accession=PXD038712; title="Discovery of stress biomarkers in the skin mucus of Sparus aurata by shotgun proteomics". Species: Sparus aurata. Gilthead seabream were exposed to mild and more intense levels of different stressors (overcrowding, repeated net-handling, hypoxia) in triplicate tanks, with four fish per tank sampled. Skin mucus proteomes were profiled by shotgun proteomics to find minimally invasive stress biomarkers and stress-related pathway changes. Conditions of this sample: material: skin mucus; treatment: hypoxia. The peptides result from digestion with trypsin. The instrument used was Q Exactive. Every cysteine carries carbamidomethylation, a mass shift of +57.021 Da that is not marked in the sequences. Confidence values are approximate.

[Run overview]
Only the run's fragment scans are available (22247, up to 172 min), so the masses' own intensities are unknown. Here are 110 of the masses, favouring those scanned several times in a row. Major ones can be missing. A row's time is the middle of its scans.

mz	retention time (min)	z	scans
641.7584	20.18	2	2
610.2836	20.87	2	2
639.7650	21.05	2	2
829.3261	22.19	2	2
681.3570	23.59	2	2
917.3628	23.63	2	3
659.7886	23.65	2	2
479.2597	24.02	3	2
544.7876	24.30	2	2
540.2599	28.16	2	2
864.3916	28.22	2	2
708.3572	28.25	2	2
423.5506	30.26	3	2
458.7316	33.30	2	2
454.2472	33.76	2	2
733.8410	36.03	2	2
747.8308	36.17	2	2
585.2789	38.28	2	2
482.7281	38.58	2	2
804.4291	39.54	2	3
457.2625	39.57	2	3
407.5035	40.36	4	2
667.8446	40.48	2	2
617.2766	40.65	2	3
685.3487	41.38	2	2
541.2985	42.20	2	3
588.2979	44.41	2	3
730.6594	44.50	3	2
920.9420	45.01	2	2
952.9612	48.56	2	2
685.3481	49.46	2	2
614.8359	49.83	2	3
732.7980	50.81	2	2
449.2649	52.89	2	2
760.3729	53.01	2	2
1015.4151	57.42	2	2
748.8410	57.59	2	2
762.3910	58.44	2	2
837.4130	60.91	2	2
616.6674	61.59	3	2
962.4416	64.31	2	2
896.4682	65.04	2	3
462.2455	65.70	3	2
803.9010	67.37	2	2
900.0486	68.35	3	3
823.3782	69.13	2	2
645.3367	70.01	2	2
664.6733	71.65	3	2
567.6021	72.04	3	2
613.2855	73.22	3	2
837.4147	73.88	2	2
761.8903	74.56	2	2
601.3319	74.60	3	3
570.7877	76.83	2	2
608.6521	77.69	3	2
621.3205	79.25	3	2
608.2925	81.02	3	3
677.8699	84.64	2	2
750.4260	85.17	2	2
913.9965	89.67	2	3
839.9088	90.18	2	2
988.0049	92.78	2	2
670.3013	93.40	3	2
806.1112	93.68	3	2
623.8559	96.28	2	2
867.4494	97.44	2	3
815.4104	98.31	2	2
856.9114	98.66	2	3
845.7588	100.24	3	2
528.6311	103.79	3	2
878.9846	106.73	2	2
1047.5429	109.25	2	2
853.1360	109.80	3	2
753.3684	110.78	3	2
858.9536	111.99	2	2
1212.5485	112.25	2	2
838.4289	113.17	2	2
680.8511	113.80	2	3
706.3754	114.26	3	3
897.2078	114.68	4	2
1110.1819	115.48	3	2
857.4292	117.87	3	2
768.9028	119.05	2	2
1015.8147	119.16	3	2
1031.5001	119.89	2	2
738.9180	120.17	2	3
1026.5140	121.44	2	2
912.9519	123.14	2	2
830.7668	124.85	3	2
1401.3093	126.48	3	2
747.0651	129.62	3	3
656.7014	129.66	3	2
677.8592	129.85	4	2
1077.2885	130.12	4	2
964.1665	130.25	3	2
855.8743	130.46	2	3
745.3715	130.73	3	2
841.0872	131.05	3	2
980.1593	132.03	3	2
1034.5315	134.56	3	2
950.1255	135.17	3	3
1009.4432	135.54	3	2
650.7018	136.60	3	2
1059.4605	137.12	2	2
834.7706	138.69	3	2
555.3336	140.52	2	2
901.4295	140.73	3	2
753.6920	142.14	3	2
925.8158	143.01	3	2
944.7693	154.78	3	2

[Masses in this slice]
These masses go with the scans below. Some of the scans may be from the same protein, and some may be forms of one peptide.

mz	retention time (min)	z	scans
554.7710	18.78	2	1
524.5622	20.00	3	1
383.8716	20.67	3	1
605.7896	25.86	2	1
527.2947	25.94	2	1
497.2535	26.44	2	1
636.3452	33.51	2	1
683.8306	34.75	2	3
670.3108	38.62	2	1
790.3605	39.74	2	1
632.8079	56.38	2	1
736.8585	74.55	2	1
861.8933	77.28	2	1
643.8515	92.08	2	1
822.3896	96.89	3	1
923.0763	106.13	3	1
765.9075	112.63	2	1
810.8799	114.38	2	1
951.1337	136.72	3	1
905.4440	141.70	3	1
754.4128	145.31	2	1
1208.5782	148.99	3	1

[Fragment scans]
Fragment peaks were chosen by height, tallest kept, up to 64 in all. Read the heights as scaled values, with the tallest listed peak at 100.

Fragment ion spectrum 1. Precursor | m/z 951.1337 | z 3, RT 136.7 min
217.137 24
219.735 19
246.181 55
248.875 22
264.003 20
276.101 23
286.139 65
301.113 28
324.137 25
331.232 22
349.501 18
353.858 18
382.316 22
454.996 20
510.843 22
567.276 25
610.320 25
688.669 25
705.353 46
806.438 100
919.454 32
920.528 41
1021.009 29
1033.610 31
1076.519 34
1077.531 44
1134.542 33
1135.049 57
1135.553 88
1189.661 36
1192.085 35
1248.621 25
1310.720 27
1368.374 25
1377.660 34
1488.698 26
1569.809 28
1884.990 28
Peak annotations:
246.181 y2
705.353 y6
1076.519 y9
1077.531 y18^2+
1134.542 y19^2+
286.139 b3
919.454 y15-H2O^2+
567.276 b6-NH3
301.113 internal DAN
1135.049 y19^2+ iso1
1135.553 y19^2+ iso2
Best hit: VADANLNNLARPDTFYEELGSWEVK (high)

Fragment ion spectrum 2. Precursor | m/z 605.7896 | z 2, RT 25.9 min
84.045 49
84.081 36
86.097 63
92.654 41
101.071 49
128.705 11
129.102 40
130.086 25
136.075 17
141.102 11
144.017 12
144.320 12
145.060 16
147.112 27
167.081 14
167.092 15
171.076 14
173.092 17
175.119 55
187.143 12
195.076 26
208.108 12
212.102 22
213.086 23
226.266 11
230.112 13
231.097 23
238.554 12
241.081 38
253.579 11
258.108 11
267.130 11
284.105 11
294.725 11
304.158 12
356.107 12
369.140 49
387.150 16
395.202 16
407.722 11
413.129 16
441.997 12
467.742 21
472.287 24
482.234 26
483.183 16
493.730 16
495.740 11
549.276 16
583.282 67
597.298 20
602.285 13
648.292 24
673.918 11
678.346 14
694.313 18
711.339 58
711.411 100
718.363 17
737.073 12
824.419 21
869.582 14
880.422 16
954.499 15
Peak annotations:
175.119 y1
395.202 y3
482.234 y4
583.282 y5
711.339 y6
824.419 y7
387.150 b3
694.313 y6-NH3
467.742 y8-H2O^2+
241.081 b2-H2O
369.140 b3-H2O
231.097 a2
84.045 imm(E-H2O)
86.097 imm(L/I)
101.071 imm(Q)
136.075 imm(Y)
Best hit: EEQLQTSGYR (very high)

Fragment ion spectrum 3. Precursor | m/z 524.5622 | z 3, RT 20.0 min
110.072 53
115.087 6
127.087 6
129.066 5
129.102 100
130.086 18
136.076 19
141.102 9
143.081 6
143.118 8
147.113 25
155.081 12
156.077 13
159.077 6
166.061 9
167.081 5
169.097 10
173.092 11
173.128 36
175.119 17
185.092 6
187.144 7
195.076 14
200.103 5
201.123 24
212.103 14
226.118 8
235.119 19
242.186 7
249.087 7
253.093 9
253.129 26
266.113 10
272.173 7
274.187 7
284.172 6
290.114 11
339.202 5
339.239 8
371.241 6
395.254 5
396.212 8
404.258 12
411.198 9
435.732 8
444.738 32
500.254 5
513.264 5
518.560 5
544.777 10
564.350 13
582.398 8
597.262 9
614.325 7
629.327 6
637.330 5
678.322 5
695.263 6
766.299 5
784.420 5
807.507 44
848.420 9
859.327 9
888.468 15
Peak annotations:
175.119 y1
678.322 y5
185.092 b2
695.263 b6
766.299 b7
371.241 y3-CH4SO
614.325 y5-CH4SO
167.081 b2-H2O
518.560 precursor-H2O^3+
110.072 imm(H)
Best hit: SPDHEEAQDQLM(+15.99)R (high)

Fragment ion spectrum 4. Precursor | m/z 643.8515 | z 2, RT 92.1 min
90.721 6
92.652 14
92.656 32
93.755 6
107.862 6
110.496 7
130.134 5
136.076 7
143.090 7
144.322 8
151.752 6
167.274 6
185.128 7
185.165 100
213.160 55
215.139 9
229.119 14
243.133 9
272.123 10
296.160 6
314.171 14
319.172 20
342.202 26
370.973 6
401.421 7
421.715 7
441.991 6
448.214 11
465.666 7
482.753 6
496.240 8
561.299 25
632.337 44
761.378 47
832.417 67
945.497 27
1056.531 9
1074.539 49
Peak annotations:
319.172 y3
448.214 y4
561.299 y5
632.337 y6
761.378 y7
832.417 y8
945.497 y9
1074.539 y10
213.160 b2
342.202 b3
1056.531 y10-H2O
185.165 a2
185.128 internal LA
215.139 internal EL-CO
229.119 internal VE
243.133 internal EL
272.123 internal AEA
296.160 internal ELA-H2O
314.171 internal ELA
Best hit: LVELAEALESGR (very high)

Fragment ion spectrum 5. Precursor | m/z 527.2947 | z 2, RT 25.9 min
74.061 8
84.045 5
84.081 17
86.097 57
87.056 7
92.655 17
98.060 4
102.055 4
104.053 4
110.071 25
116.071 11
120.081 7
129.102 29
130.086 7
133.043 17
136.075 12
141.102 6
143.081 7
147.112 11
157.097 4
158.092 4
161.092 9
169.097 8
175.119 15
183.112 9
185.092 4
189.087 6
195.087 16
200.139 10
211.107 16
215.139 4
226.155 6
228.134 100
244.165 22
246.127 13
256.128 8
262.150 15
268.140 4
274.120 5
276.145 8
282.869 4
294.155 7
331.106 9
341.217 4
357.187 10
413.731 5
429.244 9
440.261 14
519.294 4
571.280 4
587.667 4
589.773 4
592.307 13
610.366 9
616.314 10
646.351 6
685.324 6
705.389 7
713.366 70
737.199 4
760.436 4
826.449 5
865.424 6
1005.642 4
Peak annotations:
175.119 y1
616.314 y5
713.366 y6
357.187 y6^2+
826.449 y7
413.731 y7^2+
228.134 b2
341.217 b3
158.092 y1-NH3
211.107 b2-NH3
200.139 a2
141.102 internal PA-CO
169.097 internal PA
84.045 imm(Q-NH3)
86.097 imm(L/I)
87.056 imm(N)
Best hit: LNIPANQQR (high)
Probably mixed in: STCIYGGAPK [z=2] - y1 147.112, b2 189.087, y2 244.165, y5 429.244, y6 592.307, y7 705.389, y8 865.424

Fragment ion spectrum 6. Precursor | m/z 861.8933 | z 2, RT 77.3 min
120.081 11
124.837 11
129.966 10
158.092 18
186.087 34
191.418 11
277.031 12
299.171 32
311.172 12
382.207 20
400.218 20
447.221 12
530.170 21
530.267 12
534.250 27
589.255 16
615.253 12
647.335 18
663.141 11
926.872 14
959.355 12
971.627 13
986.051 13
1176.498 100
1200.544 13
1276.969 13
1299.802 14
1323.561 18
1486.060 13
Peak annotations:
447.221 y4
534.250 y5
647.335 y6
1176.498 y11
1323.561 y12
186.087 b2
299.171 b3
400.218 b4
382.207 b4-H2O
158.092 a2
530.170 internal PDDSD
120.081 imm(F)
Best hit: NALTFPDDSDISNDAK (high)

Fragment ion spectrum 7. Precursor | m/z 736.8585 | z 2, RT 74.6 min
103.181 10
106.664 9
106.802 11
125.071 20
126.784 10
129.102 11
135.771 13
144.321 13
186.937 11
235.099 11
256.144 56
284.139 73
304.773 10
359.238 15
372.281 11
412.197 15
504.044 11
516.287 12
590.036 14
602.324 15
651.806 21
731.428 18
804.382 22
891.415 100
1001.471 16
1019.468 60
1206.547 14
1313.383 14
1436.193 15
Peak annotations:
359.238 y3
602.324 y5
804.382 y7
891.415 y8
1019.468 y9
651.806 y11^2+
1001.471 y9-H2O
412.197 internal PWQ
Best hit: GLPWQSSDQDIAR (very high)

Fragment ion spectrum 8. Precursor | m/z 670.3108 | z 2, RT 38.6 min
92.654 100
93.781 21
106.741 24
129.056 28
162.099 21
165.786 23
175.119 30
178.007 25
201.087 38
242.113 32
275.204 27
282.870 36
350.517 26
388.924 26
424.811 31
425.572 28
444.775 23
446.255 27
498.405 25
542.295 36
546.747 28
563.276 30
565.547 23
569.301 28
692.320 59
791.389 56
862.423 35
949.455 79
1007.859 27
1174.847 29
Peak annotations:
175.119 y1
563.276 y5
692.320 y6
791.389 y7
862.423 y8
949.455 y9
242.113 b3-H2O
Best hit: ASTMSAVESATER (very high)

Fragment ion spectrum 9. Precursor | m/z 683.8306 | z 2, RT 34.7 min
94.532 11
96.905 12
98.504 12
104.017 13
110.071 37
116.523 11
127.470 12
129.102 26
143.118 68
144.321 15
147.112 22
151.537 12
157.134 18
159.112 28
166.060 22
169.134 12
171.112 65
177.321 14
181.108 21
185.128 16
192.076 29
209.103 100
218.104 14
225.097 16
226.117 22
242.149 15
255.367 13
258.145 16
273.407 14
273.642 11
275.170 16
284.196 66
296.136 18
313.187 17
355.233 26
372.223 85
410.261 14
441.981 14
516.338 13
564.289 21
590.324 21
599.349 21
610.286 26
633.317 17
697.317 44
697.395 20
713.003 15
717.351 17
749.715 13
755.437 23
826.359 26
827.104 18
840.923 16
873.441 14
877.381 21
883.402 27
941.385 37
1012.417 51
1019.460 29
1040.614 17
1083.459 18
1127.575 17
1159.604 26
Peak annotations: no ion series assigned
Best hit: not identified

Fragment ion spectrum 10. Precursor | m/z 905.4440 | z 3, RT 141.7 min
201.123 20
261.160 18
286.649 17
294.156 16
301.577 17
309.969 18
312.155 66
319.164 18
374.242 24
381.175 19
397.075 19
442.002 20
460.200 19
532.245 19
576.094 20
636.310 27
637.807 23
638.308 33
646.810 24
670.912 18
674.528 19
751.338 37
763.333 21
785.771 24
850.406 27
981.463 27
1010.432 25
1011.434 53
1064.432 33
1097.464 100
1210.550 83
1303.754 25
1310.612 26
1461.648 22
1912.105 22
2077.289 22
Peak annotations:
636.310 y5
751.338 y6
850.406 y7
1010.432 y8
1097.464 y9
1210.550 y10
201.123 b2
981.463 b10
646.810 b13^2+
637.807 b13-H2O^2+
312.155 internal PVD
638.308 b13-H2O^2+ iso1
Best hit: ISHGGLEEGTPVDLVLSCVDNFEAR (high)

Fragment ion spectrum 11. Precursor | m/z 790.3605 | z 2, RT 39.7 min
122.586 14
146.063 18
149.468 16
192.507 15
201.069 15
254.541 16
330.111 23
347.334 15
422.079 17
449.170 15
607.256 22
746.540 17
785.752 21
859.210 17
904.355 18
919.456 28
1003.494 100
Peak annotations:
607.256 y5
1003.494 y9
449.170 b4
201.069 b2-H2O
330.111 b3-H2O
Best hit: MSETQPSIVSDEEK (low)

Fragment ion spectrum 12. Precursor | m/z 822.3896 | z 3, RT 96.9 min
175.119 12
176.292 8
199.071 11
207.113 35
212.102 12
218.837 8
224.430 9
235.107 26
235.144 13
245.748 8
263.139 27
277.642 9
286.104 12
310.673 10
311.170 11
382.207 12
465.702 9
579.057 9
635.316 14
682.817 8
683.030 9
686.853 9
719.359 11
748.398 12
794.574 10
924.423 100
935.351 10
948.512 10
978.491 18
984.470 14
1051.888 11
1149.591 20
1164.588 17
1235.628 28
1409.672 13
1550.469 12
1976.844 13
Peak annotations: no ion series assigned
Best hit: no confident match

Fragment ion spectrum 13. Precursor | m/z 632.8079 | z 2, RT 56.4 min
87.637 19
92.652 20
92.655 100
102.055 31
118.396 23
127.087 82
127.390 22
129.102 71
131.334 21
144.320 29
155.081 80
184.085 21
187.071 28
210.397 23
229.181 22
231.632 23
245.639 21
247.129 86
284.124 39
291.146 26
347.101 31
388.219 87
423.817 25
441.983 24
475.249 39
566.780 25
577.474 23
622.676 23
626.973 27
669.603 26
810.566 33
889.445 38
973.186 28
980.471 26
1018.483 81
Peak annotations:
247.129 y2
889.445 b8
1018.483 b9
102.055 imm(E)
Best hit: KITITDCGELD (low)

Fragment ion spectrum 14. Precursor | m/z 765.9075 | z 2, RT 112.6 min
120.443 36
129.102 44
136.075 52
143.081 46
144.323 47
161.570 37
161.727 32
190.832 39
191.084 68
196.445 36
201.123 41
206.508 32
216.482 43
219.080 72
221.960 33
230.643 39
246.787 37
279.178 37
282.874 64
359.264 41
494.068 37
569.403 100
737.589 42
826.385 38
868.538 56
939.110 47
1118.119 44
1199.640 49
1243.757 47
Peak annotations:
359.264 y3
569.403 y5
868.538 y8
1199.640 y11
219.080 b2
129.102 y1-H2O
191.084 a2
Best hit: SMLESDEGIPLLVK (high)

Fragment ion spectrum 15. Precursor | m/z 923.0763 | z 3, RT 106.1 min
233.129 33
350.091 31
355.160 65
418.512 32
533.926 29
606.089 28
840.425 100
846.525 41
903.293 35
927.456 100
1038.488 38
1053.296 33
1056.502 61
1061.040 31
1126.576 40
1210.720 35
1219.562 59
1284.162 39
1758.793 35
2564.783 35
Peak annotations:
840.425 y6
927.456 y7
1056.502 y8
1219.562 y9
1038.488 y8-H2O
355.160 internal PEQ
Best hit: VAPEQVCFSEEASNYESPEIYYR (low)

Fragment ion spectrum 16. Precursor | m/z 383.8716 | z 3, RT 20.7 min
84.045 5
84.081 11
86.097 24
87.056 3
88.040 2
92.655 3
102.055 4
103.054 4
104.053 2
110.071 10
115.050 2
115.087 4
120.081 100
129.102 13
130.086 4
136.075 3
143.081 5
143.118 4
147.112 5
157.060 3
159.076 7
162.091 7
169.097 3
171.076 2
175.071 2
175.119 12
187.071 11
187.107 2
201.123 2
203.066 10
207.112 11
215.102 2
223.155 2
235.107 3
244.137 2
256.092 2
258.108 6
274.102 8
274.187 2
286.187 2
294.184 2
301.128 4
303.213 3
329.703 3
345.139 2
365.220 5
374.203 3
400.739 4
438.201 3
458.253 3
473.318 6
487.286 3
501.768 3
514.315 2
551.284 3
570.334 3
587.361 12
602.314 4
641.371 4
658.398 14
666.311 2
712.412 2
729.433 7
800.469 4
Peak annotations:
175.119 y1
303.213 y2
473.318 y4
587.361 y5
294.184 y5^2+
658.398 y6
329.703 y6^2+
729.433 y7
365.220 y7^2+
800.469 y8
400.739 y8^2+
458.253 y9^2+
501.768 y10^2+
235.107 b2
286.187 y2-NH3
570.334 y5-NH3
641.371 y6-NH3
712.412 y7-NH3
207.112 a2
115.087 internal AA-CO
143.081 internal AA
159.076 internal DA-CO
175.071 internal SD-CO
187.071 internal DA
203.066 internal SD
256.092 internal SDA-H2O
258.108 internal DAA
274.102 internal SDA
345.139 internal SDAA
84.081 imm(K-NH3)
86.097 imm(L/I)
87.056 imm(N)
88.040 imm(D)
120.081 imm(F)
Best hit: FSDAAANGIKR (very high)

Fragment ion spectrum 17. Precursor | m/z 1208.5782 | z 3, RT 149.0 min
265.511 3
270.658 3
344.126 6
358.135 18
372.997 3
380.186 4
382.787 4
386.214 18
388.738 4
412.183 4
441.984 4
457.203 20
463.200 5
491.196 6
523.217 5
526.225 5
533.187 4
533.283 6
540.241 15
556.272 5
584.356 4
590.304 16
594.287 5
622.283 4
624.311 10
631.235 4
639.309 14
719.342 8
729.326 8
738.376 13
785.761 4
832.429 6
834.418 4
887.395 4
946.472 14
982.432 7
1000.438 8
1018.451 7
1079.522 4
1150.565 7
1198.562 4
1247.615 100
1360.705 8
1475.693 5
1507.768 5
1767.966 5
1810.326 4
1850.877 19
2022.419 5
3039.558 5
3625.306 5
Peak annotations:
386.214 y3
533.283 y4
590.304 y5
719.342 y6
832.429 y7
946.472 y8
1150.565 y10
1247.615 y11
624.311 y11^2+
1360.705 y12
1507.768 y13
1850.877 y16
358.135 b3
457.203 b4
556.272 b5
738.376 b7-H2O
344.126 internal PMD
491.196 internal PMDF
Best hit: DNQVVSIPAGGSLMDSTTPMDFLPGFNLEGFPNR (high)

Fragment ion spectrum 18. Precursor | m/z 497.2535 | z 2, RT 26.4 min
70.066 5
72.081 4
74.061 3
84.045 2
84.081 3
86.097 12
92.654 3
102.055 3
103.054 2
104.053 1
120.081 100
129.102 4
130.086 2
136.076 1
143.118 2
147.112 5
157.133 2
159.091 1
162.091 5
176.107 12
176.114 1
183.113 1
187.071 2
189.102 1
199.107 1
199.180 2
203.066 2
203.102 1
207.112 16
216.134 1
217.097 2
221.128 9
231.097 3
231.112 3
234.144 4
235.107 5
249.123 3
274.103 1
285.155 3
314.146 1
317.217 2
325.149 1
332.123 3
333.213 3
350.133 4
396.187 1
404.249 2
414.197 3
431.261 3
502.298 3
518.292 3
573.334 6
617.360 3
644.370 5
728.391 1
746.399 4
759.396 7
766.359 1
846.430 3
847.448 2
Against scan 16, this peptide measures about 156.10 Da lighter. Recurring here: scan 16's b2. Shifted by that mass: that scan's y2 to 147.112 (y1 here), y4 to 317.217 (y3 here), y5 to 431.261 (y4 here), y6 to 502.298 (y5 here), y7 to 573.334 (y6 here).
Peak annotations:
147.112 y1
317.217 y3
431.261 y4
502.298 y5
573.334 y6
644.370 y7
759.396 y8
846.430 y9
235.107 b2
350.133 b3
129.102 y1-H2O
130.086 y1-NH3
217.097 b2-H2O
332.123 b3-H2O
207.112 a2
187.071 internal DA
203.066 internal SD
274.103 internal SDA
285.155 internal NGI
314.146 internal AANG
84.081 imm(K-NH3)
86.097 imm(L/I)
120.081 imm(F)
Best hit: FSDAAANGIK (very high)
Probably mixed in: FTEVNAVSK [z=2] - y2 234.144, b2 249.123, y3 333.213, y4 404.249, y5 518.292, y6 617.360, y7 746.399, y8 847.448

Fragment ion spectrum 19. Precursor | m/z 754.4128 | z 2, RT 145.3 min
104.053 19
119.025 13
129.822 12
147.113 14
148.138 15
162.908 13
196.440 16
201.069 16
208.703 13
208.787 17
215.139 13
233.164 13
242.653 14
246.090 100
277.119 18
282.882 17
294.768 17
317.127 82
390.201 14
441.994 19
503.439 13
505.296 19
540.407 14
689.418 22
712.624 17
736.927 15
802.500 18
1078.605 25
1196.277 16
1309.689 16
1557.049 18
Peak annotations:
147.113 y1
505.296 y5
689.418 y7
802.500 y8
1078.605 y10
246.090 b2
317.127 b3
277.119 internal FE
390.201 internal IFE
104.053 imm(M)
Best hit: MNAIFEIIAASVTK (very high)

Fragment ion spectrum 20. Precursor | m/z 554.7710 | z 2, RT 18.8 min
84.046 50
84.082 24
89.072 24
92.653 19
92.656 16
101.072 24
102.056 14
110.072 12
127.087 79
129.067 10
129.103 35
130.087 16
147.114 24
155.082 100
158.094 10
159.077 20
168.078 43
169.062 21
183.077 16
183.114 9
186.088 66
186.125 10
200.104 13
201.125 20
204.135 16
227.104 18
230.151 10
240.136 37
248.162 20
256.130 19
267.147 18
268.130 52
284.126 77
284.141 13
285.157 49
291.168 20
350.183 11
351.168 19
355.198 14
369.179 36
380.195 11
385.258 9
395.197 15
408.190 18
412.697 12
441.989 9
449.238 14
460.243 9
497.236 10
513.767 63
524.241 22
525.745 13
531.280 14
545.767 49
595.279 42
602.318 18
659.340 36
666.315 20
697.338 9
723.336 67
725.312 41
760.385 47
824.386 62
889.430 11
Peak annotations:
147.114 y1
248.162 y2
395.197 y3
524.241 y4
595.279 y5
666.315 y6
723.336 y7
824.386 y8
412.697 y8^2+
186.088 b2
285.157 b3
129.103 y1-H2O
130.087 y1-NH3
230.151 y2-H2O
460.243 y4-CH4SO
531.280 y5-CH4SO
602.318 y6-CH4SO
659.340 y7-CH4SO
760.385 y8-CH4SO
168.078 b2-H2O
169.062 b2-NH3
267.147 b3-H2O
268.130 b3-NH3
369.179 b4-NH3
497.236 b6-NH3
101.072 a1
158.094 a2
545.767 precursor-H2O^2+
200.104 internal GAA
84.046 imm(E-H2O)
84.082 imm(K-NH3)
102.056 imm(E)
Best hit: QGVTGAAEM(+15.99)TK (very high)
Probably mixed in: GPEVEM(+15.99)SASGK [z=2] - b2 155.082, y2 204.135, b3 284.126, y3 291.168, y5 449.238, y7 725.312

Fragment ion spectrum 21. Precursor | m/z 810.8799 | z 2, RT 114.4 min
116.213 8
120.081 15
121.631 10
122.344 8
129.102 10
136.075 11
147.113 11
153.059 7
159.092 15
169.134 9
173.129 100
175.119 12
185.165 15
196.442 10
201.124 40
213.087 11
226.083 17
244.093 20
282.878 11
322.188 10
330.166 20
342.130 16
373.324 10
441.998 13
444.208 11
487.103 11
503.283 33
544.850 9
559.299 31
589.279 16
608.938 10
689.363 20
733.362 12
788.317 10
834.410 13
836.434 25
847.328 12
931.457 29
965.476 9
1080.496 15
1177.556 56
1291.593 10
Peak annotations:
147.113 y1
503.283 y5
689.363 y6
836.434 y7
965.476 y8
1080.496 y9
1177.556 y10
589.279 y10^2+
1291.593 y11
201.124 b2
330.166 b3
444.208 b4
129.102 y1-H2O
173.129 a2
213.087 internal PD
226.083 internal EN-H2O
244.093 internal EN
342.130 internal PDE
120.081 imm(F)
159.092 imm(W)
Best hit: SIENPDEFWGDIAK (very high)

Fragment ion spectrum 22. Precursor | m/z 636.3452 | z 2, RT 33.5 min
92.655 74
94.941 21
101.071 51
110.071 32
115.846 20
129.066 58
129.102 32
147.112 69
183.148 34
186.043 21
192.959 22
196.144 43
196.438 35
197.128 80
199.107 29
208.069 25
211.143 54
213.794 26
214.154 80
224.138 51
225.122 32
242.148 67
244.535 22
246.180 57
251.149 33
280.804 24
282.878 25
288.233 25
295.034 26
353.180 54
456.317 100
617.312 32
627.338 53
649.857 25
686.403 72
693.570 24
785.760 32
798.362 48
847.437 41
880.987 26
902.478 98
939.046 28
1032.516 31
Peak annotations:
147.112 y1
246.180 y2
456.317 y4
686.403 y6
902.478 y8
242.148 b2
129.102 y1-H2O
224.138 b2-H2O
225.122 b2-NH3
353.180 b3-NH3
798.362 b7-H2O
101.071 a1
214.154 a2
627.338 precursor-H2O^2+
183.148 internal PI-CO
211.143 internal PI
Best hit: QLQSETEPIVK (very high)

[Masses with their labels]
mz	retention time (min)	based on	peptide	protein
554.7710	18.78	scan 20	QGVTGAAEM(+15.99)TK	Alpha-synuclein-like (A0A671VE22)
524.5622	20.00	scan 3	SPDHEEAQDQLM(+15.99)R	dnajc3b
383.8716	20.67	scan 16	FSDAAANGIKR	Zgc:152830 (A0A671U9K6)
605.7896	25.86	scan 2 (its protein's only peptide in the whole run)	EEQLQTSGYR	SORT1 (rests on one peptide)
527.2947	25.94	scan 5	LNIPANQQR	UBL4A
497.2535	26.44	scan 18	FSDAAANGIK	Zgc:152830 (A0A671U9K6)
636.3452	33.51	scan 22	QLQSETEPIVK	eif3ea
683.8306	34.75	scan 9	not assigned	-
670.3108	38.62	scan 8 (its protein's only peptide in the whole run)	ASTMSAVESATER	PYCR3 (rests on one peptide)
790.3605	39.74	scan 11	MSETQPSIVSDEEK (uncertain)	arhgef1, if the peptide is right
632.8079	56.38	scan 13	KITITDCGELD (uncertain)	PPIF, if the peptide is right
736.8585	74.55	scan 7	GLPWQSSDQDIAR	ESRP1
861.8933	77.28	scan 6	NALTFPDDSDISNDAK	ROCK1
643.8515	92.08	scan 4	LVELAEALESGR	Zgc:152830 (A0A671U9K6)
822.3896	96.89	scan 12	not assigned	-
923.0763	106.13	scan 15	VAPEQVCFSEEASNYESPEIYYR (uncertain)	si:dkey-250d21.1, if the peptide is right
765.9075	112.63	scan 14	SMLESDEGIPLLVK	DIAPH1
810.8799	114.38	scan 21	SIENPDEFWGDIAK	ACSS2
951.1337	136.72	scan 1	VADANLNNLARPDTFYEELGSWEVK	si:dkey-250d21.1
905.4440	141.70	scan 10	ISHGGLEEGTPVDLVLSCVDNFEAR	UBA5
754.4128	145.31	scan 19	MNAIFEIIAASVTK	apoa1
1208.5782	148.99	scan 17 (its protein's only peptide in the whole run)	DNQVVSIPAGGSLMDSTTPMDFLPGFNLEGFPNR	AASS (rests on one peptide)

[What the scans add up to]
- Scans 4, 16 and 18: 3 peptides of Zgc:152830 (zgc:152830, A0A671U9K6). These scans cover residues 88-98 and 166-177 of its 517 residues.